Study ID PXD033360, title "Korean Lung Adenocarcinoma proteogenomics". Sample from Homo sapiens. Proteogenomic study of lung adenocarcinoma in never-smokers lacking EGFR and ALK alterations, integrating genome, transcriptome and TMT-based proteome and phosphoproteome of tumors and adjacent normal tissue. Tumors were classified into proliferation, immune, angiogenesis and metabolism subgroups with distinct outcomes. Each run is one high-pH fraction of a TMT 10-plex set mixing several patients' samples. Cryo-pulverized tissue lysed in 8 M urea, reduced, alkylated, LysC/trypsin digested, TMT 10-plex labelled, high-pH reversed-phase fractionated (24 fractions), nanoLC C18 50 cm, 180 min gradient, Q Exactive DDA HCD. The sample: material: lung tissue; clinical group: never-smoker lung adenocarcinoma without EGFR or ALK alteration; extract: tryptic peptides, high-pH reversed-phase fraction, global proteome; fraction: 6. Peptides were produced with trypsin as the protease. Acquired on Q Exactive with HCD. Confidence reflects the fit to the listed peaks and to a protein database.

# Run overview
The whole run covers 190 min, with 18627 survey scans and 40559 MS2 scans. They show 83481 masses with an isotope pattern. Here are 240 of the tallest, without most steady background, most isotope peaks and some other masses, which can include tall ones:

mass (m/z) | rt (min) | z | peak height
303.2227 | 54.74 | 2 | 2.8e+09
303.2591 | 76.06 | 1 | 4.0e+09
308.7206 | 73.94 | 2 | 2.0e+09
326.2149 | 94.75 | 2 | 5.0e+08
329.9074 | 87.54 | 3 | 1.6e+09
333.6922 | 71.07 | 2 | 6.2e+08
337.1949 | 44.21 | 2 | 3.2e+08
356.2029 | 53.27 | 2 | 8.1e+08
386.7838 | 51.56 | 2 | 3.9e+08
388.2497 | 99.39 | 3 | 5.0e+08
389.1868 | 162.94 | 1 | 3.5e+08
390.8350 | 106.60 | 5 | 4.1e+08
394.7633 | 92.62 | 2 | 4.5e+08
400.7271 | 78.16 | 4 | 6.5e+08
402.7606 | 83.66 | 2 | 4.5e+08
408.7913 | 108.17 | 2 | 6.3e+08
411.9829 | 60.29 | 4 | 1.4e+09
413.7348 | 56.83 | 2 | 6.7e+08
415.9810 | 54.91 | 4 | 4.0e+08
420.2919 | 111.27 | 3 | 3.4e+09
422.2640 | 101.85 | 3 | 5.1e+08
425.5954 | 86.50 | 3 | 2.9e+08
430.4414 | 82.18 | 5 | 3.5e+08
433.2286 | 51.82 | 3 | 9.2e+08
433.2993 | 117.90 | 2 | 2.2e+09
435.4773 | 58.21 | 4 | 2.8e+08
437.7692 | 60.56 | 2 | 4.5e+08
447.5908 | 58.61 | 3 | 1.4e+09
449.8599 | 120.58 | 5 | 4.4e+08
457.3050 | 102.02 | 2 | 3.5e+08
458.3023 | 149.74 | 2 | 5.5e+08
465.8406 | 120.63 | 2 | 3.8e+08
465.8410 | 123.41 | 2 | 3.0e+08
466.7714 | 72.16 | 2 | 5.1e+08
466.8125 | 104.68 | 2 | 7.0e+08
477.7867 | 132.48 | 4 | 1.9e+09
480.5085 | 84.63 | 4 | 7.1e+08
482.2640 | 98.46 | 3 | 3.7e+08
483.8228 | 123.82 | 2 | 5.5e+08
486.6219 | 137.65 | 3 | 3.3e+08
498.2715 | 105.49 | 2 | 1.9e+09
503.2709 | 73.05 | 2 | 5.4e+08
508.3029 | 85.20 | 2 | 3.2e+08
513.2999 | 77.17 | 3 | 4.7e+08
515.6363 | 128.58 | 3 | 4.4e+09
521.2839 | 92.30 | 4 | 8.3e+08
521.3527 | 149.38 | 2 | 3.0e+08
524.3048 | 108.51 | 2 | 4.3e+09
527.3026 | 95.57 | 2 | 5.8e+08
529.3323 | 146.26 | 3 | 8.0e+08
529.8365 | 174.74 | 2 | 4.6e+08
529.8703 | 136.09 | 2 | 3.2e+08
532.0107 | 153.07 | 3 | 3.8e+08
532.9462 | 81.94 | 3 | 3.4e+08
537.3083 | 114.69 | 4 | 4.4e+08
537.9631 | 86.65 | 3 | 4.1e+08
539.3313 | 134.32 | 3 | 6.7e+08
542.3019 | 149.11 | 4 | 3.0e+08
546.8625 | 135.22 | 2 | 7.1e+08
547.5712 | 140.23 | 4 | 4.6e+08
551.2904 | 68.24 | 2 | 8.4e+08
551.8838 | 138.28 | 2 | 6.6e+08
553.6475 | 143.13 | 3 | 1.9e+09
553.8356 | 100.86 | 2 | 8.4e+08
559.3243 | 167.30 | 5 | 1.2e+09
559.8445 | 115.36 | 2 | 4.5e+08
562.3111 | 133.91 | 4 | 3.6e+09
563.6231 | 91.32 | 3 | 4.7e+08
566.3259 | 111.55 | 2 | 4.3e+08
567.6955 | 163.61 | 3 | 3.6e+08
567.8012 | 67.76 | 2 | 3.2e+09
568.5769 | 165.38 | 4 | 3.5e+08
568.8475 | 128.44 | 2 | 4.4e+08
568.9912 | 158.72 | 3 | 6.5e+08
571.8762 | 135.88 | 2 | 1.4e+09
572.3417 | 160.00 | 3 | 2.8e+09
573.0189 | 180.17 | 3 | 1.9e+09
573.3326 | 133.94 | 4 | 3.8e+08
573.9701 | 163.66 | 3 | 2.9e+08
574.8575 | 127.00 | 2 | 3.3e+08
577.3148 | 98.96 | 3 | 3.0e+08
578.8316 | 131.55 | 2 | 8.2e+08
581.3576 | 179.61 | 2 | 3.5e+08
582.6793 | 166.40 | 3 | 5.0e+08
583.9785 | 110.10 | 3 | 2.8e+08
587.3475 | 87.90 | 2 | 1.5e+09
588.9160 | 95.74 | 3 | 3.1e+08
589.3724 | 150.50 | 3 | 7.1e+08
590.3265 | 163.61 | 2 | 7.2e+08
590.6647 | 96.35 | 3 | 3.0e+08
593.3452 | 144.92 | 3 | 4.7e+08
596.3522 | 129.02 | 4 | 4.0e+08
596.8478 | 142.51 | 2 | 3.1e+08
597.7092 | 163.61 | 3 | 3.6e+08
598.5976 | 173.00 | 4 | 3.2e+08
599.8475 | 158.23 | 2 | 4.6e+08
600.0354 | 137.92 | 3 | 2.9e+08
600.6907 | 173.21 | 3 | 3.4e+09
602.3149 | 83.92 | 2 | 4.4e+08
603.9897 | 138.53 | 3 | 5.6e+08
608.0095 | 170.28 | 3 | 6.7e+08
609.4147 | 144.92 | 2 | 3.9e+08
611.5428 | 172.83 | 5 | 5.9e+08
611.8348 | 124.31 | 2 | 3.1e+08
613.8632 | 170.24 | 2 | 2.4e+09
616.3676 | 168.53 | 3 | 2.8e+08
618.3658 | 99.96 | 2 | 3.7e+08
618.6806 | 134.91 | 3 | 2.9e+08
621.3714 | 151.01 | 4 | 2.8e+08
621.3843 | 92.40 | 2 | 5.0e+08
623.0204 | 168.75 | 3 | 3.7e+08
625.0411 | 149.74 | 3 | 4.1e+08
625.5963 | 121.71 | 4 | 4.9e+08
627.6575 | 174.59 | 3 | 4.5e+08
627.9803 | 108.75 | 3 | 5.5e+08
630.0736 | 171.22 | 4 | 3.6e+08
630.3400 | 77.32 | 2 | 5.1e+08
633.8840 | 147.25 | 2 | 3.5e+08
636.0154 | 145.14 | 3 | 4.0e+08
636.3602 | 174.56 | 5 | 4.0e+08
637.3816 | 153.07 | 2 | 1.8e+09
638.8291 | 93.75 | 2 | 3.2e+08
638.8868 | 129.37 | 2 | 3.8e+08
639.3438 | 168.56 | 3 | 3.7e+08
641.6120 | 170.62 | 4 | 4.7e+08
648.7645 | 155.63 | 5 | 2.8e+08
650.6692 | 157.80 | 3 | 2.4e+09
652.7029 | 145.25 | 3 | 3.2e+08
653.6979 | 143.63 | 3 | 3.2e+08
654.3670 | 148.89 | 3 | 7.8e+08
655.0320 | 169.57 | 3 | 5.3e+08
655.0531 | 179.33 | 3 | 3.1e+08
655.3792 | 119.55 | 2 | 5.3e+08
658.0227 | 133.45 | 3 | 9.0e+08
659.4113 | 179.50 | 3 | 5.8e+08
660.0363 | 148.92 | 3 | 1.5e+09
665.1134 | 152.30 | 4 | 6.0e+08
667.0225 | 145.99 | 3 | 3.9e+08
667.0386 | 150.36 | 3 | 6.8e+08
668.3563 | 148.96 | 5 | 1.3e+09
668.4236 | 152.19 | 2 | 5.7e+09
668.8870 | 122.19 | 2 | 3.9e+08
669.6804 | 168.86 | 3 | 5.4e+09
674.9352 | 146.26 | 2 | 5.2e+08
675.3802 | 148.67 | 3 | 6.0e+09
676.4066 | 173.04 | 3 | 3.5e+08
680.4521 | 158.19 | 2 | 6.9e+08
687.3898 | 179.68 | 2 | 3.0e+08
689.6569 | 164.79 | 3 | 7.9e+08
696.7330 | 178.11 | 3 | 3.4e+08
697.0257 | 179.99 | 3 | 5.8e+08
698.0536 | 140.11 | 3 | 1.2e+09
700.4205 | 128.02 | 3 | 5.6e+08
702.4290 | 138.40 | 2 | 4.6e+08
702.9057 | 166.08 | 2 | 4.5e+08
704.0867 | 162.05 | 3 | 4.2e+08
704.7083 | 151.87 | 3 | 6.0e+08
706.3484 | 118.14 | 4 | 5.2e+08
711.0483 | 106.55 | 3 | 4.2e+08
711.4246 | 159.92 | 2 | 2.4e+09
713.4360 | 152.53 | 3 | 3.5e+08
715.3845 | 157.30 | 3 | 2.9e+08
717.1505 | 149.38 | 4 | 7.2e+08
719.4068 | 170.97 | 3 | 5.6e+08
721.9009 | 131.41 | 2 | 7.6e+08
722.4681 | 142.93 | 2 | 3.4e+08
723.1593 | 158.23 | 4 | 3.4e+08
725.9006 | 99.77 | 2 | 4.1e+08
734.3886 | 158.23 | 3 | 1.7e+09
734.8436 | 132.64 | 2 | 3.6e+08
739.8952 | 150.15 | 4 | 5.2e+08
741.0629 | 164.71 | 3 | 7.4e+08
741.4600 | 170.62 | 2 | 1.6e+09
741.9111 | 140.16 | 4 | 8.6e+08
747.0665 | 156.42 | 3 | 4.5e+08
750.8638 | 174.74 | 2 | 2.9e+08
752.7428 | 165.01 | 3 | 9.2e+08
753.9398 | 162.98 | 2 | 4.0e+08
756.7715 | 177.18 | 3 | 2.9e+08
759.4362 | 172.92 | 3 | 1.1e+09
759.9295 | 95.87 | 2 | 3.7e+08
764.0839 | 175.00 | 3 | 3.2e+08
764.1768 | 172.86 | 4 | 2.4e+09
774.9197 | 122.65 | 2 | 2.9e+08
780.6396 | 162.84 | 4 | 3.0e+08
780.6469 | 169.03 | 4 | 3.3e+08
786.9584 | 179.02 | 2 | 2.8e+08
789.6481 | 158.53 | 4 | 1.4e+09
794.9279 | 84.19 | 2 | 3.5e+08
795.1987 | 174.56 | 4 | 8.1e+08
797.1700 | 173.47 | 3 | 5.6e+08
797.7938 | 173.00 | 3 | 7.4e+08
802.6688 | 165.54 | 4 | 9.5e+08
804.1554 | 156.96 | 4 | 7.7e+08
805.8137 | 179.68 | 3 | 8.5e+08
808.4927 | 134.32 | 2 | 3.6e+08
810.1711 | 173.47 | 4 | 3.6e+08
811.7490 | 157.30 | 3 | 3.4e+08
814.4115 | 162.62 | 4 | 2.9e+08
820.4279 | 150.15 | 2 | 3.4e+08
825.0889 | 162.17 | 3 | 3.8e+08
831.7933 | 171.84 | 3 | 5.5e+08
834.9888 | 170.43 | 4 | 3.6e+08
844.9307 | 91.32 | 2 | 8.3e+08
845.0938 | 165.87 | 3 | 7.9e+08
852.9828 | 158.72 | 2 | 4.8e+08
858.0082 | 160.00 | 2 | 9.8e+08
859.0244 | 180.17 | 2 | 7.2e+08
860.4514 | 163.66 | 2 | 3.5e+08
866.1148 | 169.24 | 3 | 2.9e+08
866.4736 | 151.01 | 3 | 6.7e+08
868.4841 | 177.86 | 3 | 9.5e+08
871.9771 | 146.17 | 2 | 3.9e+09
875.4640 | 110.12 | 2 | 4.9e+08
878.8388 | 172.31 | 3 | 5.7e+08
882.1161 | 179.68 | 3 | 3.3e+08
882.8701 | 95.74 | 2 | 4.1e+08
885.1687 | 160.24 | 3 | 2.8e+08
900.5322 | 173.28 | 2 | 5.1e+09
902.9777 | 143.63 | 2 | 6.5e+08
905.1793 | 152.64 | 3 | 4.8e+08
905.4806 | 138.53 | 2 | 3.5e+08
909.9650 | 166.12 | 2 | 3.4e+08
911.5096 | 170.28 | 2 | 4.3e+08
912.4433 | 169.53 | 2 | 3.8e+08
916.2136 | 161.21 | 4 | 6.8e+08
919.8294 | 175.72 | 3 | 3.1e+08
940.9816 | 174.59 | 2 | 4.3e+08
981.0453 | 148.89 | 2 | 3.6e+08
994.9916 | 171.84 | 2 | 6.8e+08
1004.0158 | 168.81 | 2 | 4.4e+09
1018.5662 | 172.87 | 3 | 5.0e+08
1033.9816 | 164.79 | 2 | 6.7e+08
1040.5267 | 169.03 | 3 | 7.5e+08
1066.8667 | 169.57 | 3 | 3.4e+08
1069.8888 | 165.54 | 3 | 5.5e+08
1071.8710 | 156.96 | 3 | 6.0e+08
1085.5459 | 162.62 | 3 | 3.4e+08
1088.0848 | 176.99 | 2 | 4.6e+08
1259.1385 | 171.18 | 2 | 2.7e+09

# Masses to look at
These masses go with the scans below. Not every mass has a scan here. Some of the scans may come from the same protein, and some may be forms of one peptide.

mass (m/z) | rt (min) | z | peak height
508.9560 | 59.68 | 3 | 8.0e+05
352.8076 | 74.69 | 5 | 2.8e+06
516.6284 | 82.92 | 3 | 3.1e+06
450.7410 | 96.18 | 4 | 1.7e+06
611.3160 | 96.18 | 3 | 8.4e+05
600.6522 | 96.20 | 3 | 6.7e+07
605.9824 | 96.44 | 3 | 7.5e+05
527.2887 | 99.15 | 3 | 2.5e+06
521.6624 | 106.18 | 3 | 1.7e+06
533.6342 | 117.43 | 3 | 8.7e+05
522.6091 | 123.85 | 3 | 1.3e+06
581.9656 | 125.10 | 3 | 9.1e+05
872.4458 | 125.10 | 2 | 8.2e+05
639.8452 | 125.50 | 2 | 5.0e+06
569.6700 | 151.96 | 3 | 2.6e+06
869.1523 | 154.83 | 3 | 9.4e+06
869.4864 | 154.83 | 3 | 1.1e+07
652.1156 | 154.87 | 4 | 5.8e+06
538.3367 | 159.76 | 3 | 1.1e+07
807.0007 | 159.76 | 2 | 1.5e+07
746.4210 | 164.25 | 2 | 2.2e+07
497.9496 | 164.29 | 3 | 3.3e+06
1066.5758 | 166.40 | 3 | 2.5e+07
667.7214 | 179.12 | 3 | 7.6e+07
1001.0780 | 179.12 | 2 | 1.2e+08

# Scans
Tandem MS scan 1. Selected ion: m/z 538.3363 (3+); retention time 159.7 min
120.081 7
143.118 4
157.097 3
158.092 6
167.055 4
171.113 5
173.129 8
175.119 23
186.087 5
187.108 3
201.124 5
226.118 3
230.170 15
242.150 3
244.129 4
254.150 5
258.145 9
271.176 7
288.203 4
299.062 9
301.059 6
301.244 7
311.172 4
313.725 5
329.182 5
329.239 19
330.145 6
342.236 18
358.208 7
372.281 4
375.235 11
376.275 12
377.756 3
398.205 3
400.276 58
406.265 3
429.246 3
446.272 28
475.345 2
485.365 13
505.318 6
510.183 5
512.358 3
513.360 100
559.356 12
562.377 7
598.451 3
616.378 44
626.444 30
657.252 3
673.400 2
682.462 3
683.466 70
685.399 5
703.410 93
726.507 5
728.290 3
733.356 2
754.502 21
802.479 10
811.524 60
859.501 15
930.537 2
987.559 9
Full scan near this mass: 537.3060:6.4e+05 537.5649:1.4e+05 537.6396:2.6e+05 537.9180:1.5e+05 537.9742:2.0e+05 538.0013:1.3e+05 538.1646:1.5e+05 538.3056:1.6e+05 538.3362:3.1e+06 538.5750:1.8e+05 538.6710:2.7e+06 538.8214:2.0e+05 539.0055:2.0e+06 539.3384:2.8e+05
Assigned peaks: b3 (513.360); y7 (703.410); b5 (683.466); b7 (811.524); b2 (400.276); y6 (616.378); b4 (626.444); y4 (446.272); y1 (175.119); b6 (754.502); b1 (329.239); intact tag (230.170); y9 (859.501); a3 (485.365); y5 (559.356); y3 (375.235); y8 (802.479); y11 (987.559); internal SGL (258.145); internal SI-CO (173.129); y2-NH3 (271.176); y3-NH3 (358.208); a1 (301.244); y1-NH3 (158.092); internal GAG (186.087); a6 (726.507); internal SI (201.124); y7-H2O (685.399); internal IG (171.113); internal SGLA (329.182); a2 (372.281); internal GVS (244.129); y2 (288.203); internal IG-CO (143.118); y4-NH3 (429.246); internal VS (187.108); internal GVS-H2O (226.118); a4 (598.451); internal IGA (242.150); internal GV (157.097); y10 (930.537)
First choice: (+229.16)-VAIIGAGVSGLASIR [secure]
Source protein: Flavin-containing monooxygenase 3 (FMO3, P31513)

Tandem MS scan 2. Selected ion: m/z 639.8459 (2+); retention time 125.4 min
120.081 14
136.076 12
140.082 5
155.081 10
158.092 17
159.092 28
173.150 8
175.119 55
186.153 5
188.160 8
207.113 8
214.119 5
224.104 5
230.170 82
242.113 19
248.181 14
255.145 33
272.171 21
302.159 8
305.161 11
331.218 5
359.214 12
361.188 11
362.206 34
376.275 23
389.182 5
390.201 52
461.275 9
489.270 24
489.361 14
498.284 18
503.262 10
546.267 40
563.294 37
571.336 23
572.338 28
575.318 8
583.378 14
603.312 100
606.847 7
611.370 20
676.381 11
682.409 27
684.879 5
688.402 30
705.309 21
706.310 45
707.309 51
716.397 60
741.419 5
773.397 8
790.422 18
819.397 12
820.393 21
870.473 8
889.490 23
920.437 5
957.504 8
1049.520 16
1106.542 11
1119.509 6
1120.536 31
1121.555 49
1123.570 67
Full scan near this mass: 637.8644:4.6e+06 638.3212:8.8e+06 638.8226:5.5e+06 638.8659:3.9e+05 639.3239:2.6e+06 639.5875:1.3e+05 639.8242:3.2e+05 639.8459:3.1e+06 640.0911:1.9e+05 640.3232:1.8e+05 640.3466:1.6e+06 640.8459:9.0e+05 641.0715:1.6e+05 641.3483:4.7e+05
Assigned peaks: b3 (603.312); intact tag (230.170); b4 (716.397); y1 (175.119); b1 (390.201); y5-NH3 (546.267); y5 (563.294); a1 (362.206); a4 (688.402); b2 (489.270); y8 (889.490); internal PGS (242.113); y7 (790.422); y1-NH3 (158.092); immonium F (120.081); y6 (676.381); y2-NH3 (305.161); a2 (461.275); y7-NH3 (773.397); b6 (870.473); a3 (575.318); b7 (957.504); internal PGSF (389.182); internal PGS-H2O (224.104)
First choice: (+229.16)-C(+57.02)VNLPGSFR [secure]
Source protein: EGF-containing fibulin-like extracellular matrix protein 2 (EFEMP2, O95967)

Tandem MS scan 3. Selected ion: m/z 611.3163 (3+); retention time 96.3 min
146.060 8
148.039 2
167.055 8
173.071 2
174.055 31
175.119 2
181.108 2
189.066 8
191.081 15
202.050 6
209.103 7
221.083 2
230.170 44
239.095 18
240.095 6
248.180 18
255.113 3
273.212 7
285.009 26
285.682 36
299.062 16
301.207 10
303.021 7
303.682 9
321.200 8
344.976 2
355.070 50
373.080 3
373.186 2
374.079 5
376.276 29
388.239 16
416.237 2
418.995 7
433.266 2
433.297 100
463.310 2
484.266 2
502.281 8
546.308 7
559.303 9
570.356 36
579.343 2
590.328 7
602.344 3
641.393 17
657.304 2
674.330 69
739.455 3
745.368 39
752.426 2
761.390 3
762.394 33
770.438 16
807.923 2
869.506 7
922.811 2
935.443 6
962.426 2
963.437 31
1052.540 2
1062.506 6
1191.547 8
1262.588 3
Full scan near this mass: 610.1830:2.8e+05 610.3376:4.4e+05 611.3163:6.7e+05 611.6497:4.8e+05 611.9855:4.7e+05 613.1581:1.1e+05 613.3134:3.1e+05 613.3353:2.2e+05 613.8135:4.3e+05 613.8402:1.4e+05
Assigned peaks: y2 (433.297); b5 (674.330); intact tag (230.170); b6 (745.368); y3++ (285.682); y3 (570.356); b7 (963.437); y1 (376.276); y4 (641.393); b2 (388.239); y5 (770.438); b1 (301.207); b4 (559.303); b3 (502.281); y4++ (321.200); b9 (1191.547); a1 (273.212); internal AH (209.103); y6 (869.506); b8 (1062.506); a7 (935.443); b10 (1262.588); b5-NH3 (657.304); internal AH-CO (181.108); b3-H2O (484.266); y5-H2O (752.426)
First choice: (+229.16)-ASNGDAW(+31.99)VEAHGK(+229.16) [probable]
Source protein: Stress-70 protein, mitochondrial (HSPA9, P38646)

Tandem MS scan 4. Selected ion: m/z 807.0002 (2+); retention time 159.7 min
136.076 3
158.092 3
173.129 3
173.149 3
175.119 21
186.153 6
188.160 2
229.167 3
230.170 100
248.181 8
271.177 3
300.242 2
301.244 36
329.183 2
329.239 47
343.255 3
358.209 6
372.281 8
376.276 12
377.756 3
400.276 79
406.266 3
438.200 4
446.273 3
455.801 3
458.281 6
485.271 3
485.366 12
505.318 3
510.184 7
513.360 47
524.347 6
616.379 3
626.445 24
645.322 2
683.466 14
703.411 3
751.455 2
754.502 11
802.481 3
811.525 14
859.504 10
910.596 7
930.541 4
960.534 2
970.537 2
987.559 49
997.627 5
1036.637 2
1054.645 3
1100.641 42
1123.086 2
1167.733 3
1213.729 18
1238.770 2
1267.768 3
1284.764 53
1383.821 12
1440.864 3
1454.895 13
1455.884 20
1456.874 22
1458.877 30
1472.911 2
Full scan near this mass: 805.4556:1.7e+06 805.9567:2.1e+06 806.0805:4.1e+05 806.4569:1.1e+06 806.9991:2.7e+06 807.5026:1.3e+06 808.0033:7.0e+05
Same neutral mass as scan 1, in a different charge state and at about the same time. Recurring here: scan 1's y1, y4, y6, y7, y8, y9, y10 and y11.
Assigned peaks: intact tag (230.170); b2 (400.276); y14 (1284.764); y11 (987.559); b1 (329.239); b3 (513.360); y12 (1100.641); a1 (301.244); b4 (626.445); y1 (175.119); y13 (1213.729); b7 (811.525); b5 (683.466); a3 (485.366); b6 (754.502); y9 (859.504); a2 (372.281); b8 (910.596); y3-NH3 (358.209); b9 (997.627); y10 (930.541); y6 (616.379); y1-NH3 (158.092); y2-NH3 (271.177); b10 (1054.645); b11 (1167.733); y4 (446.273); y8 (802.481); y7 (703.411); b10-H2O (1036.637); internal SGLA (329.183); y11-NH3 (970.537); b12 (1238.770)
First choice: (+229.16)-VAIIGAGVSGLASIR [secure]
Source protein: Flavin-containing monooxygenase 3 (FMO3, P31513)

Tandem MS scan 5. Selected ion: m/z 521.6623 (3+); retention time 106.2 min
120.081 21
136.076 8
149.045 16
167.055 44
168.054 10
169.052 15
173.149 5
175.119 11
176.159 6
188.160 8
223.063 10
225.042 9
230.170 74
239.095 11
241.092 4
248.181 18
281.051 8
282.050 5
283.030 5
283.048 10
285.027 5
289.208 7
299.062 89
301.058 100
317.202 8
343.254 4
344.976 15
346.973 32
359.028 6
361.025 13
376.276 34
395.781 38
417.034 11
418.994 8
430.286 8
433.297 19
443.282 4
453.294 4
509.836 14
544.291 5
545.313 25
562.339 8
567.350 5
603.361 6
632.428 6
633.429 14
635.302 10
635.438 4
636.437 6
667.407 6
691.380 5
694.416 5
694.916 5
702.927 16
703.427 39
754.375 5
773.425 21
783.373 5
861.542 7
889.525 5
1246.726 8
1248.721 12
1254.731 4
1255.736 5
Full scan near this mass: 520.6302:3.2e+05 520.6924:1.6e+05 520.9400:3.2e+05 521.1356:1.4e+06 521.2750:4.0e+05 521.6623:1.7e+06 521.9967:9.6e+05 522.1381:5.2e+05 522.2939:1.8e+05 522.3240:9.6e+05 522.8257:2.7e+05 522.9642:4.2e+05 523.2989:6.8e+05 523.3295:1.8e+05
Assigned peaks: intact tag (230.170); y3++ (395.781); y1 (376.276); b3 (545.313); b5 (773.425); y5++ (509.836); b1 (317.202); b2 (430.286); a1 (289.208); y6++ (567.350); y4++ (453.294)
First choice: (+229.16)-SLDIDGK(+229.16)K(+229.16) [secure]
Source protein: Ras-related protein Rab-19 (RAB19, A4D1S5)

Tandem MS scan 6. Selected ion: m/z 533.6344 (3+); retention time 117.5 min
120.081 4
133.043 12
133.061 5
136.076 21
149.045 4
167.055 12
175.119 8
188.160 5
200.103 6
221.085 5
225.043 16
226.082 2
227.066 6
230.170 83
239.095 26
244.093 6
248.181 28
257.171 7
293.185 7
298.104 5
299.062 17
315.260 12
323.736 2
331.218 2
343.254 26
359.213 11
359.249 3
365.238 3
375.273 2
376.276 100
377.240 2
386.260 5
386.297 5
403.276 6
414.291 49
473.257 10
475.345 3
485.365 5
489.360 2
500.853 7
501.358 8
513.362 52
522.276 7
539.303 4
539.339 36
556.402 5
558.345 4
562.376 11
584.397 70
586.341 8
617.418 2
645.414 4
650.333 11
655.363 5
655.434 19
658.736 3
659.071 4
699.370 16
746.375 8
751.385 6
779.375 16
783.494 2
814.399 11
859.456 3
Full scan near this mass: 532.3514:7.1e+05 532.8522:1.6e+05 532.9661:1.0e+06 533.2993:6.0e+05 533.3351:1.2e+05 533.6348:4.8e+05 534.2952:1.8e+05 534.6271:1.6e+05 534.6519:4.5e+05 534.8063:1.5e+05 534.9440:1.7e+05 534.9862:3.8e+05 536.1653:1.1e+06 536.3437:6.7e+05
Assigned peaks: y1 (376.276); intact tag (230.170); immonium Y (136.076); b4 (779.375); b1 (359.213); b3 (650.333); b2 (522.276); a4 (751.385); y1-NH3 (359.249); y2 (489.360); a1 (331.218)
First choice: (+229.16)-EYQELMSLK(+229.16) [favoured]
Source protein: Keratin, type II cytoskeletal 74 (KRT74, Q7RTS7) (or a close relative), a common contaminant, if the peptide is right

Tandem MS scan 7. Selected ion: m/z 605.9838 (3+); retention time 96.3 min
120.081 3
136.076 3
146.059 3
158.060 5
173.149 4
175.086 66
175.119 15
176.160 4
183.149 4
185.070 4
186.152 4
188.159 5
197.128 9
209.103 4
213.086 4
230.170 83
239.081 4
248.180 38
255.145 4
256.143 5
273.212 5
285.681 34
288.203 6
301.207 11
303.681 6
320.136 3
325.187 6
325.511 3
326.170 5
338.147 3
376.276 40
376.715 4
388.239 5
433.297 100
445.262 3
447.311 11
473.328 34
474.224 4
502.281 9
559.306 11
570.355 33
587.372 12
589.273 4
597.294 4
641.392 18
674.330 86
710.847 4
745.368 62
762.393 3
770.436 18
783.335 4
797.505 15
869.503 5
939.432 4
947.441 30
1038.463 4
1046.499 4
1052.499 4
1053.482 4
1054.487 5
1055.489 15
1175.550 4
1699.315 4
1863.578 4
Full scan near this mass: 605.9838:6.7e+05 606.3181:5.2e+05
Relative to scan 3, the neutral mass is about 16.00 Da lighter. The peaks in common include scan 3's b6, y1, y2, y3, y3++, y4, y5 and y6. Shifted by that mass: scan 3's b7 to 947.441, b9 to 1175.550.
Assigned peaks: y2 (433.297); b5 (674.330); intact tag (230.170); b6 (745.368); y1 (376.276); y3++ (285.681); y3 (570.355); b7 (947.441); y5 (770.436); y4 (641.392); b4 (559.306); b1 (301.207); b3 (502.281); a1 (273.212); b2 (388.239); y6 (869.503); internal AH (209.103); y5-H2O++ (376.715); b9 (1175.550); internal EAH-H2O (320.136); internal EAH (338.147)
First choice: (+229.16)-ASNGDAW(+15.99)VEAHGK(+229.16) [probable]
Source protein: Stress-70 protein, mitochondrial (HSPA9, P38646)

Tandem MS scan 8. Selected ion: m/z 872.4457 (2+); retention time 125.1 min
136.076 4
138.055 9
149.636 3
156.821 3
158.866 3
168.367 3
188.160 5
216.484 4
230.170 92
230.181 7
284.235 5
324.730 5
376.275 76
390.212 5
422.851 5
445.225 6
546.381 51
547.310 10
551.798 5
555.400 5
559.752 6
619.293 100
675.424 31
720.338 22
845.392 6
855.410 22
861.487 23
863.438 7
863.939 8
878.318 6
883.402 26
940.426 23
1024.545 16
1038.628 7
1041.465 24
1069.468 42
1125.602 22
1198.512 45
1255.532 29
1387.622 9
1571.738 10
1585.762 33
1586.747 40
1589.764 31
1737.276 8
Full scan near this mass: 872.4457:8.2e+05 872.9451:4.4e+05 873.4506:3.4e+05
Assigned peaks: b3 (619.293); intact tag (230.170); y1 (376.275); y3 (546.381); b8 (1198.512); b7 (1069.468); y4 (675.424); b9 (1255.532); b5 (883.402); b6 (940.426); y6 (861.487); b4 (720.338); a5 (855.410); y8 (1125.602); y7 (1024.545); precursor-NH3++ (863.939); precursor-H2O++ (863.438); immonium Y (136.076)
First choice: (+229.16)-Q(-17.03)YDTYGEEGLK(+229.16) [favoured]
Source protein: DnaJ homolog subfamily B member 11 (DNAJB11, Q9UBS4), if the peptide is right

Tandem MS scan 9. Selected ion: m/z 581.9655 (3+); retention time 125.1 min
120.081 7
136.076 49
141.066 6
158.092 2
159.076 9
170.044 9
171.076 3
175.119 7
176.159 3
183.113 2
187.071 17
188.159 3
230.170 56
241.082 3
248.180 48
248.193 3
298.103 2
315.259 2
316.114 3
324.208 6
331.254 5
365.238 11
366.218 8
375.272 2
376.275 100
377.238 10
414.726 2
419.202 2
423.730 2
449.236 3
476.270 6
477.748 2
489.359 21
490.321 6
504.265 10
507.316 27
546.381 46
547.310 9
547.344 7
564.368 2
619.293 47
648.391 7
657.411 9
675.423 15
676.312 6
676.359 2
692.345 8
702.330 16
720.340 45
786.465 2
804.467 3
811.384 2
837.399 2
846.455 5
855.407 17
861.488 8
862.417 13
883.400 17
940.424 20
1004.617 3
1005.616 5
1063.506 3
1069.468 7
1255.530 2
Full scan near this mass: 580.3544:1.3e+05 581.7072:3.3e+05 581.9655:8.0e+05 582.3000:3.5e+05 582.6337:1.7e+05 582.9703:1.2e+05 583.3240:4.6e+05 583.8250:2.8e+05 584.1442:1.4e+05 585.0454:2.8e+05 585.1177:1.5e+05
Assigned peaks: y1 (376.275); intact tag (230.170); immonium Y (136.076); b3 (619.293); y3 (546.381); b4 (720.340); y2 (489.359); b6 (940.424); b5 (883.400); a5 (855.407); internal GE (187.071); b4-H2O (702.330); y4 (675.423); b2 (504.265); internal GE-CO (159.076); y4-H2O (657.411); a4 (692.345); y6 (861.488); b7 (1069.468); a2 (476.270); y5 (804.467); internal GEE (316.114); b9 (1255.530); internal GEE-H2O (298.103)
First choice: (+229.16)-Q(-17.03)YDTYGEEGLK(+229.16) [favoured]
Source protein: DnaJ homolog subfamily B member 11 (DNAJB11, Q9UBS4), if the peptide is right

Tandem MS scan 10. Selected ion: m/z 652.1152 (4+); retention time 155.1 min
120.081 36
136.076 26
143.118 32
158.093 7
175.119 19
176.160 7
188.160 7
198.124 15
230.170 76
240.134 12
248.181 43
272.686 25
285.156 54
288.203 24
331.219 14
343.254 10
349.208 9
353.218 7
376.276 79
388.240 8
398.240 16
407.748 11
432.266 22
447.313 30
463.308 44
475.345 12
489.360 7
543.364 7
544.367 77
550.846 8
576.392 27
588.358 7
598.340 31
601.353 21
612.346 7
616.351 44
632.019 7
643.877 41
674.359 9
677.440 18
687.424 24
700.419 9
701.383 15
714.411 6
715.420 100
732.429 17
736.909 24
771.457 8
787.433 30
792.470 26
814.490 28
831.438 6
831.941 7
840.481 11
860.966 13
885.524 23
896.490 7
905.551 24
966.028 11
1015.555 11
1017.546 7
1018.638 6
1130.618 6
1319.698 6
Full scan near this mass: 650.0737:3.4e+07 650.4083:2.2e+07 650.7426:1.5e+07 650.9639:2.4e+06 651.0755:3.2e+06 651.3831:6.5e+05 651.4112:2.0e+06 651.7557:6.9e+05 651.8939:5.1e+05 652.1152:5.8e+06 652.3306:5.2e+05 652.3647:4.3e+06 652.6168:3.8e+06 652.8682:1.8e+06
Assigned peaks: b5 (715.420); y1 (376.276); y3 (544.367); intact tag (230.170); b4 (616.351); y10++ (643.877); immonium F (120.081); b4-H2O (598.340); y2 (447.313); y13++ (787.433); b6 (814.490); y3++ (272.686); y12++ (736.909); a5 (687.424); b7 (885.524); b2 (432.266); y5 (732.429); b1 (331.219); y14++ (860.966); b17++ (966.028); y8++ (550.846); b14++ 13C (831.941); y15++ (896.490); a4 (588.358); b14++ (831.438); b11 (1319.698)
First choice: (+229.16)-TTPSVVAFTADGERLVGMPAK(+229.16) [secure]
Source protein: Stress-70 protein, mitochondrial (HSPA9, P38646)

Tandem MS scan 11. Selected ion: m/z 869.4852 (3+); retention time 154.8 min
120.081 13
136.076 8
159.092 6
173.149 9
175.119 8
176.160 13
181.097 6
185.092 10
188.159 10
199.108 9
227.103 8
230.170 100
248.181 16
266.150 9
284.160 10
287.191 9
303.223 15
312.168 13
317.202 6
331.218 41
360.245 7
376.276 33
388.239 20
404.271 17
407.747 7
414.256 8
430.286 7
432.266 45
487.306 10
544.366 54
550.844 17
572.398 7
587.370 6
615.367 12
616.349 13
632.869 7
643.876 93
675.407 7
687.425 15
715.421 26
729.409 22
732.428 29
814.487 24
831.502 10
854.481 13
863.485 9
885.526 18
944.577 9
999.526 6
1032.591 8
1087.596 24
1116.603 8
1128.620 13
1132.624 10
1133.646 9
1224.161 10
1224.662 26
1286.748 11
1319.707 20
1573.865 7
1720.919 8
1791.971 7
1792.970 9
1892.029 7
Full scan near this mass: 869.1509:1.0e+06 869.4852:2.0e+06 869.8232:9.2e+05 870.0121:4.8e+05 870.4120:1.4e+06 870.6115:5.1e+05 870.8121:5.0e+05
Assigned peaks: intact tag (230.170); y10++ (643.876); y3 (544.366); b2 (432.266); b1 (331.218); y1 (376.276); y5 (732.428); b5 (715.421); y19++ (1087.596); b6 (814.487); b11 (1319.707); b7 (885.526); a2 (404.271); y8++ (550.844); a5 (687.425); a1 (303.223); b4 (616.349); immonium F (120.081); y9++ (615.367); y10 (1286.748); y6 (831.502); internal PSV (284.160); internal PS (185.092); y15 13C (1792.970); internal PSV-H2O (266.150); b9 (1133.646); precursor-NH3+++ (863.485); y7 (944.577); internal TP (199.108); y14 (1720.919); b2-H2O (414.256); b8 (1032.591); y15 (1791.971); y4 (675.407); y2-NH3 (430.286); y13 (1573.865); internal TP-H2O (181.097)
First choice: (+229.16)-TTPSVVAFTADGERLVGMPAK(+229.16) via the M+1 peak [secure]
Source protein: Stress-70 protein, mitochondrial (HSPA9, P38646)

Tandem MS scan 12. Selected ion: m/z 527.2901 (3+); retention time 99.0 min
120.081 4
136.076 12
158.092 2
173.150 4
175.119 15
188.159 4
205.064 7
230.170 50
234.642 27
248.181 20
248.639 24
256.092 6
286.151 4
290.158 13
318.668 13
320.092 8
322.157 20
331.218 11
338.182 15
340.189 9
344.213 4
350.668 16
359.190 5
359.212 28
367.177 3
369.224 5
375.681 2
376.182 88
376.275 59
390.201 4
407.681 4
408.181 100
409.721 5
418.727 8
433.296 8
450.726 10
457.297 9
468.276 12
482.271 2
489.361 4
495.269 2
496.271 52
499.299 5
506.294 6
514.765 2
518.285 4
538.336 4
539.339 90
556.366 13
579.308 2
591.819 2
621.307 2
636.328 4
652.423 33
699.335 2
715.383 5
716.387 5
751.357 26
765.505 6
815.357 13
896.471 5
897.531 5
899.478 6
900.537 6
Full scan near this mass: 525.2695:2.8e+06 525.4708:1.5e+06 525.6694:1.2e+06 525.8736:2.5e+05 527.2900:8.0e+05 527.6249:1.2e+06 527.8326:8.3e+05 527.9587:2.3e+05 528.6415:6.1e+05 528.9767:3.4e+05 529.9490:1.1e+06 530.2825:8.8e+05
Assigned peaks: b5++ (408.181); y2 (539.339); y1 (376.275); b2 (496.271); intact tag (230.170); y3 (652.423); b1 (359.212); b5-CH4SO (751.357); b2++ (248.639); b3++ (322.157); b4++ (350.668); b5 (815.357); a2 (468.276); immonium Y (136.076); a1 (331.218); internal M(+15.99)GD (320.092); internal M(+15.99)G (205.064); y4 (765.505); b4-CH4SO (636.328); b3-CH4SO (579.308)
First choice: (+229.16)-EHM(+15.99)GDILYK(+229.16) [secure]
Source protein: V-type proton ATPase catalytic subunit A (ATP6V1A, P38606)

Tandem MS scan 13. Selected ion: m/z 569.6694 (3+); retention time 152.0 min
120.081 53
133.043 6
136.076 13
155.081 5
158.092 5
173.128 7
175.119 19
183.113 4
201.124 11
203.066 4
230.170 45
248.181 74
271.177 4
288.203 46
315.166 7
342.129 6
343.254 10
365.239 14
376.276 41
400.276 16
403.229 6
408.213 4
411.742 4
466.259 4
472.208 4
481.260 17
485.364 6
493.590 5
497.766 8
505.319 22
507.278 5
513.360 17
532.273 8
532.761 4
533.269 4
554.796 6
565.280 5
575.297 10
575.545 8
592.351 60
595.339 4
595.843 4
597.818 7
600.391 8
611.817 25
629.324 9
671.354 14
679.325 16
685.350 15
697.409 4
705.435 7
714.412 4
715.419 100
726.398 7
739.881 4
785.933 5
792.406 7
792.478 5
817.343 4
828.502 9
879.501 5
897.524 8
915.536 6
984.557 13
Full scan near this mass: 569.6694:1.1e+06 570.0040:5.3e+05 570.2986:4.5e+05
Assigned peaks: b5 (715.419); y3 (592.351); intact tag (230.170); y1 (376.276); y2 (505.319); b3 (513.360); b2 (400.276); b8-H2O (984.557); b1 (343.254); b6 (828.502); b4 (600.391); b7-H2O (897.524); y4 (705.435); b7 (915.536); a3 (485.364); y6 (879.501); b5-H2O (697.409)
First choice: (+229.16)-IGISDISSLSEK(+229.16) [secure]
Source protein: Telomere-associated protein RIF1 (RIF1, Q5UIP0)

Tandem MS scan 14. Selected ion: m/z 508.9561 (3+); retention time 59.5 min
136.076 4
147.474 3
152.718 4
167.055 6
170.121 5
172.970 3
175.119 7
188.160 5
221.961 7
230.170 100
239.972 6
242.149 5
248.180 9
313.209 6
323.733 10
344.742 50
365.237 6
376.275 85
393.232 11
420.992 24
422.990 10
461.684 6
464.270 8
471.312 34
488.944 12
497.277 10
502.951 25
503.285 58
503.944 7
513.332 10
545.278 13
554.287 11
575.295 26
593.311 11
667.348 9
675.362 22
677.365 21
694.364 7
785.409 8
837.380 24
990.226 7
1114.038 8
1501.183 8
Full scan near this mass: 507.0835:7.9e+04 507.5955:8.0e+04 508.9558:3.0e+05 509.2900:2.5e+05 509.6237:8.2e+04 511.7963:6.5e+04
Assigned peaks: intact tag (230.170); y1 (376.275); y3++ (344.742); b7++ (575.295); precursor-H2O+++ (502.951); b5 (837.380); b1 (393.232); b3 (593.311); b2 (464.270); internal RR (313.209); a1 (365.237); immonium Y (136.076)
First choice: (+229.16)-YAEEDRRK(+229.16) [uncertain]
Source protein: Stress-70 protein, mitochondrial (HSPA9, P38646), if the peptide is right

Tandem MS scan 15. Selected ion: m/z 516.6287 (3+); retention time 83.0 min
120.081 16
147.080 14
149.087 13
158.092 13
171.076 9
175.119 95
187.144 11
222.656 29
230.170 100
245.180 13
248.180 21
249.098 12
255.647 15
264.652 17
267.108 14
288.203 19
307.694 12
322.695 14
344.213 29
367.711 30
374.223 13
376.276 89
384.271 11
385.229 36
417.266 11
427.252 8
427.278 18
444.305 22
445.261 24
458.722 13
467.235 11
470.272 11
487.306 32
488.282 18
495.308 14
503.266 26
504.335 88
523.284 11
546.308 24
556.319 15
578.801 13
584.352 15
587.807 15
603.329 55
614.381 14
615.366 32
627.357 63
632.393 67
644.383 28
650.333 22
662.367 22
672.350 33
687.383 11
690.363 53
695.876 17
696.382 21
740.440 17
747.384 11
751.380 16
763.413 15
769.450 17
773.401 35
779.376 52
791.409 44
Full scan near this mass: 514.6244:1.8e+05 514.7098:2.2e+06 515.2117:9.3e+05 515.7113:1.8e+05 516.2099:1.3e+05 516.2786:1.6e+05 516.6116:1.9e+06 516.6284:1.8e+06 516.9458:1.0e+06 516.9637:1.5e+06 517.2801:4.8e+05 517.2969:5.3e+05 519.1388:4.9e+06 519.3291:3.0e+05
Assigned peaks: intact tag (230.170); y1 (175.119); y5-NH3 (627.357); b4 (603.329); b5 (690.363); b6 (791.409); b6-H2O (773.401); b5-H2O (672.350); y3++ (222.656); b1 (344.213); y5 (644.383); b3 (546.308); b2 (445.261); y3 (444.305); a5 (662.367); y3-NH3 (427.278); y6-NH3 (740.440); a6 (763.413); y4-NH3 (556.319); y5++ (322.695); y1-NH3 (158.092); b11++ (687.383); a2 (417.266); internal AEIR (470.272); b2-H2O (427.252)
First choice: (+229.16)-NTTGSTIAEIRR [secure]
Source protein: MYND-type zinc finger-containing chromatin reader ZMYND8 (ZMYND8, Q9ULU4)

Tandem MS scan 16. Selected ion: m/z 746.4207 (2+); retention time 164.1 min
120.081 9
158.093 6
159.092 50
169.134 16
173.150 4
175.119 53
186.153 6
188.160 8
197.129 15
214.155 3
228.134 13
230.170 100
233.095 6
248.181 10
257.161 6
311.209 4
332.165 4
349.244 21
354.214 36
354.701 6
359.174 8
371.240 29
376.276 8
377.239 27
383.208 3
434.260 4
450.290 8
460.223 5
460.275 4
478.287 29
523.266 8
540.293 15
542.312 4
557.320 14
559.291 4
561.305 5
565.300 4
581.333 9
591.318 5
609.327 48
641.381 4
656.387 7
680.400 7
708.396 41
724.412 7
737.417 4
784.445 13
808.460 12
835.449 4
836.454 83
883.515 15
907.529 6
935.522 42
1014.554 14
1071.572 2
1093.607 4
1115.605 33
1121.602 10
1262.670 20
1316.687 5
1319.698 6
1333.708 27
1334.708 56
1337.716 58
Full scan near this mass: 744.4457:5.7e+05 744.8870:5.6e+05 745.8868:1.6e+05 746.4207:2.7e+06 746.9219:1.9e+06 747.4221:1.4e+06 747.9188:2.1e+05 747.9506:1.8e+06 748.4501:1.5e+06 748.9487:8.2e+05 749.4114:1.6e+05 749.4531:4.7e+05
Assigned peaks: intact tag (230.170); b5 (836.454); y1 (175.119); immonium W (159.092); b3 (609.327); b6 (935.522); b4 (708.396); y3-NH3 (354.214); y9 (1115.605); y3 (371.240); b2 (478.287); b1 (377.239); a1 (349.244); internal PV-CO (169.134); internal PV (197.129); y4-NH3 (540.293); y7 (883.515); y4 (557.320); y8 (1014.554); y6 (784.445); internal VQ (228.134); a5 (808.460); b7 (1121.602); a3 (581.333); immonium F (120.081); a2 (450.290); internal MVQ (359.174); y5 (656.387); a4 (680.400); y1-NH3 (158.093); internal TM (233.095); a6 (907.529); y2-NH3 (257.161); internal TMVQ (460.223); b3-H2O (591.318); precursor-H2O++ (737.417); a7 (1093.607); b2-H2O (460.275); internal TMV (332.165); internal VWP (383.208)
First choice: (+229.16)-FTMVQVWPVR [secure]
Source protein: V-type proton ATPase catalytic subunit A (ATP6V1A, P38606)

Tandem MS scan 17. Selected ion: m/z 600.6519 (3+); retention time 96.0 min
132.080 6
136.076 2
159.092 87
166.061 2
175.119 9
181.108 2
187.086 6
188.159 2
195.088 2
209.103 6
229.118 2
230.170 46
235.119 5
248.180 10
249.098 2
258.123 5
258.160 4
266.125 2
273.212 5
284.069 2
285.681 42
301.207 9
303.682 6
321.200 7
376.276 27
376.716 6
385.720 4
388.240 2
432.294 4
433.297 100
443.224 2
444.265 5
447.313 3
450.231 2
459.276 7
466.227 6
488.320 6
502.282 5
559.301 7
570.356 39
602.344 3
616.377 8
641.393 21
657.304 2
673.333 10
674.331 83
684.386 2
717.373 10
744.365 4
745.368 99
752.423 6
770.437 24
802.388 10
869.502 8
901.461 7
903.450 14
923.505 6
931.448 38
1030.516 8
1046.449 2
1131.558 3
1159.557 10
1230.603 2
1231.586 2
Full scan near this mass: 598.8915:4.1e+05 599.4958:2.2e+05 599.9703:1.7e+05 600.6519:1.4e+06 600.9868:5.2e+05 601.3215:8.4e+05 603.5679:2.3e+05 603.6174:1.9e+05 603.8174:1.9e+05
Compared with scan 7, the neutral mass is about 16.00 Da lighter. Recurring here: scan 7's b6, y1, y2, y3, y3++, y4, y5 and y6. Shifted by that mass: that scan's b7 to 931.448, b9 to 1159.557.
Assigned peaks: y2 (433.297); b6 (745.368); immonium W (159.092); b5 (674.331); intact tag (230.170); y3++ (285.681); y3 (570.356); b7 (931.448); y1 (376.276); y5 (770.437); y4 (641.393); a7 (903.450); a6 (717.373); b9 (1159.557); b1 (301.207); y6 (869.502); b8 (1030.516); y4++ (321.200); b4 (559.301); y5-H2O (752.423); y5-H2O++ (376.716); internal AH (209.103); b3 (502.282); a1 (273.212); internal AW (258.123); y5++ (385.720); a9 (1131.558); internal VE (229.118); b2 (388.240); internal HG (195.088); b5-NH3 (657.304); internal AH-CO (181.108); b10 (1230.603); internal AHG (266.125)
First choice: (+229.16)-ASNGDAWVEAHGK(+229.16) [secure]
Source protein: Stress-70 protein, mitochondrial (HSPA9, P38646)

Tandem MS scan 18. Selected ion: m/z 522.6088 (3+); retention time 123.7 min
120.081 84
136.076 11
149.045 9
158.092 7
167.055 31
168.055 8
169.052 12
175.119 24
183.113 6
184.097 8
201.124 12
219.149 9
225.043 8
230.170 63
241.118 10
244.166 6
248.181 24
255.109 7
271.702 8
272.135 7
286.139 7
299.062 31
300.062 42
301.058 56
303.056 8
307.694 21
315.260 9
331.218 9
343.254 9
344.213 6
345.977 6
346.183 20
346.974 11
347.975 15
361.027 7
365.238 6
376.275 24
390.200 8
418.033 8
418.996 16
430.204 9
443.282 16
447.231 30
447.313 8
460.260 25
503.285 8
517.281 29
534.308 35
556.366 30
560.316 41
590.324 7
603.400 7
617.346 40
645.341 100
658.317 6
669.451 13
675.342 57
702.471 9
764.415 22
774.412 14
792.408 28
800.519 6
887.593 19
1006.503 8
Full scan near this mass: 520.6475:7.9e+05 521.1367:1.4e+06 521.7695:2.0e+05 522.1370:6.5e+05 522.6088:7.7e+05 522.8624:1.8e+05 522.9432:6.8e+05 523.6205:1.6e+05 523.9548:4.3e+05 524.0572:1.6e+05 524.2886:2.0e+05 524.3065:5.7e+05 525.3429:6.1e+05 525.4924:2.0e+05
Assigned peaks: b4 (645.341); immonium F (120.081); intact tag (230.170); y6 (675.342); y5 (560.316); a4 (617.346); y4 (447.231); b3 (517.281); b5 (792.408); b2 (460.260); y1 (175.119); a5 (764.415); y3 (346.183); y7 (774.412); y4-NH3 (430.204); b1 (331.218); b7 (1006.503); y1-NH3 (158.092); y2-NH3 (272.135); y6-NH3 (658.317)
First choice: (+229.16)-TEGQFVDLTGNR [secure]
Source protein: Mannose-binding protein C (MBL2, P11226)

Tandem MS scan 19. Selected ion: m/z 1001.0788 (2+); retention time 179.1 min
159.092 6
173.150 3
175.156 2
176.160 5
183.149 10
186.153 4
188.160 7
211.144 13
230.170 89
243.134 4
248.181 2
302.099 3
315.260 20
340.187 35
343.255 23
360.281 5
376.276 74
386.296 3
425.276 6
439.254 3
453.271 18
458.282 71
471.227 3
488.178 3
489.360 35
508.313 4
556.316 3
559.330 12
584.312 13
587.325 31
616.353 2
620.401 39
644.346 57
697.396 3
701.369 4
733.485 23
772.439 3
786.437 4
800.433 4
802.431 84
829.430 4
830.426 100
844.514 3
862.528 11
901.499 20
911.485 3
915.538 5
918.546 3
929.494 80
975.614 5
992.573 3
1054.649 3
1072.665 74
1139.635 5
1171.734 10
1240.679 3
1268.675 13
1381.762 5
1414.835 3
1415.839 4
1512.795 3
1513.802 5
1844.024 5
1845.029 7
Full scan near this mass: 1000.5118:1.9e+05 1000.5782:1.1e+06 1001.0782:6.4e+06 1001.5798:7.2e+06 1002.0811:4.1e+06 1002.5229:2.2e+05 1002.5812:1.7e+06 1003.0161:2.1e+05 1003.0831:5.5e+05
Assigned peaks: b5 (830.426); intact tag (230.170); a5 (802.431); b6 (929.494); y1 (376.276); y7 (1072.665); b2 (458.282); b4 (644.346); y3 (620.401); y2 (489.360); internal PLE (340.187); b3 (587.325); b1 (343.255); y4 (733.485); a6 (901.499); a1 (315.260); internal PLEI (453.271); internal PLEIM (584.312); internal PL (211.144); b9 (1268.675); a3 (559.330); y5 (862.528); y8 (1171.734); internal PL-CO (183.149); immonium W (159.092); b10 (1381.762); y6 (975.614); b8 (1139.635); b11 13C (1513.802); y10 13C (1415.839); internal LE (243.134); y5-H2O (844.514); b11 (1512.795); y10 (1414.835); internal VPLE (439.254); a9 (1240.679); y7-H2O (1054.649); internal DEGW (488.178); internal PLEIMI (697.396); y11++ (772.439); b6-H2O (911.485); internal DEG (302.099); precursor-NH3++ (992.573); a4 (616.353)
First choice: (+229.16)-LDEGWVPLEIMIK(+229.16) [secure]
Source protein: Lupus La protein (SSB, P05455)

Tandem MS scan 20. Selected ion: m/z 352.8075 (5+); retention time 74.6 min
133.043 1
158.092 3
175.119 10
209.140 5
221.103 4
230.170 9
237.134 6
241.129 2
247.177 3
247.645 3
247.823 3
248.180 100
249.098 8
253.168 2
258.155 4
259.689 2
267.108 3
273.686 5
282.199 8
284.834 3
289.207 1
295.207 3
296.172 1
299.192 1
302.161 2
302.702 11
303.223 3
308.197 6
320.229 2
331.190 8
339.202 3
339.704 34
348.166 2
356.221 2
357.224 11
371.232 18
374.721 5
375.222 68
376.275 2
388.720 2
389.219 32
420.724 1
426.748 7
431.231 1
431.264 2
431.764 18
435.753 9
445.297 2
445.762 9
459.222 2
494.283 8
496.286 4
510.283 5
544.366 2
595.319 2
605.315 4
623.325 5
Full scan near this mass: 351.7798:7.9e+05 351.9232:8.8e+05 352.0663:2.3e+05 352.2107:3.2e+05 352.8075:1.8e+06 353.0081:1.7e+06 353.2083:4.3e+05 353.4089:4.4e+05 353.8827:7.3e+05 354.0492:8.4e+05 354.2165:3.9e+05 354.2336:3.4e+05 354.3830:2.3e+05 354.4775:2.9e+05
Assigned peaks: none
First choice: unassigned

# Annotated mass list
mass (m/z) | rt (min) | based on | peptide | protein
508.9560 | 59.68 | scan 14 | (+229.16)-YAEEDRRK(+229.16) (uncertain) | HSPA9, if the peptide is right
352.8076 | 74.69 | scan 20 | not assigned | -
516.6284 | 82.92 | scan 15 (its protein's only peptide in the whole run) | (+229.16)-NTTGSTIAEIRR | ZMYND8 (rests on one peptide)
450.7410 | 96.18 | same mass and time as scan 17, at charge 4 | (+229.16)-ASNGDAWVEAHGK(+229.16) | HSPA9
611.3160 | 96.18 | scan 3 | (+229.16)-ASNGDAW(+31.99)VEAHGK(+229.16) | HSPA9
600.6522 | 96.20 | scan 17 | (+229.16)-ASNGDAWVEAHGK(+229.16) | HSPA9
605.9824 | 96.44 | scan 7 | (+229.16)-ASNGDAW(+15.99)VEAHGK(+229.16) | HSPA9
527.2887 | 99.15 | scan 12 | (+229.16)-EHM(+15.99)GDILYK(+229.16) | ATP6V1A
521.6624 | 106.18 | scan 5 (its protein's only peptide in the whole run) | (+229.16)-SLDIDGK(+229.16)K(+229.16) | RAB19 (rests on one peptide)
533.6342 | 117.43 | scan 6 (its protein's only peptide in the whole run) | (+229.16)-EYQELMSLK(+229.16) (uncertain) | KRT74 (or a close relative), a contaminant, if the peptide is right (rests on one peptide)
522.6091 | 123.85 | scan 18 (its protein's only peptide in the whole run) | (+229.16)-TEGQFVDLTGNR | MBL2 (rests on one peptide)
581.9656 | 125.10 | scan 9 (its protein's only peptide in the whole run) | (+229.16)-Q(-17.03)YDTYGEEGLK(+229.16) (uncertain) | DNAJB11, if the peptide is right (rests on one peptide)
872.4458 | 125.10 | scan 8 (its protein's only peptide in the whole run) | (+229.16)-Q(-17.03)YDTYGEEGLK(+229.16) (uncertain) | DNAJB11, if the peptide is right (rests on one peptide)
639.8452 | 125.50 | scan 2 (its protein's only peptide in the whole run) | (+229.16)-C(+57.02)VNLPGSFR | EFEMP2 (rests on one peptide)
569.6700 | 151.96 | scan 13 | (+229.16)-IGISDISSLSEK(+229.16) | RIF1
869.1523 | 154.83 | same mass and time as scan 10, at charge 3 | (+229.16)-TTPSVVAFTADGERLVGMPAK(+229.16) | HSPA9
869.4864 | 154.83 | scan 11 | (+229.16)-TTPSVVAFTADGERLVGMPAK(+229.16) via the M+1 peak | HSPA9
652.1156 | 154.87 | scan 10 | (+229.16)-TTPSVVAFTADGERLVGMPAK(+229.16) | HSPA9
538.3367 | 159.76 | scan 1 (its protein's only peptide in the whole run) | (+229.16)-VAIIGAGVSGLASIR | FMO3 (rests on one peptide)
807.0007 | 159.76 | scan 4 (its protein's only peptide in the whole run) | (+229.16)-VAIIGAGVSGLASIR | FMO3 (rests on one peptide)
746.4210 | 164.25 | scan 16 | (+229.16)-FTMVQVWPVR | ATP6V1A
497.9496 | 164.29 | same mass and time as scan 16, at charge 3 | (+229.16)-FTMVQVWPVR | ATP6V1A
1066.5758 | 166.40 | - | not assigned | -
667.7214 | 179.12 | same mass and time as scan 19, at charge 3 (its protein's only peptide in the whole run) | (+229.16)-LDEGWVPLEIMIK(+229.16) | SSB (rests on one peptide)
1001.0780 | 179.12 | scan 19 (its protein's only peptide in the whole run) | (+229.16)-LDEGWVPLEIMIK(+229.16) | SSB (rests on one peptide)

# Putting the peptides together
- Scans 3, 7, 10, 11 and 17: 2 peptides of Stress-70 protein, mitochondrial (HSPA9, P38646). These scans cover residues 86-106 and 147-159 of its 679 residues. Scan 14 may belong here too.
- Scans 12 and 16: 2 peptides of V-type proton ATPase catalytic subunit A (ATP6V1A, P38606). These scans cover residues 203-212 and 572-580 of its 617 residues.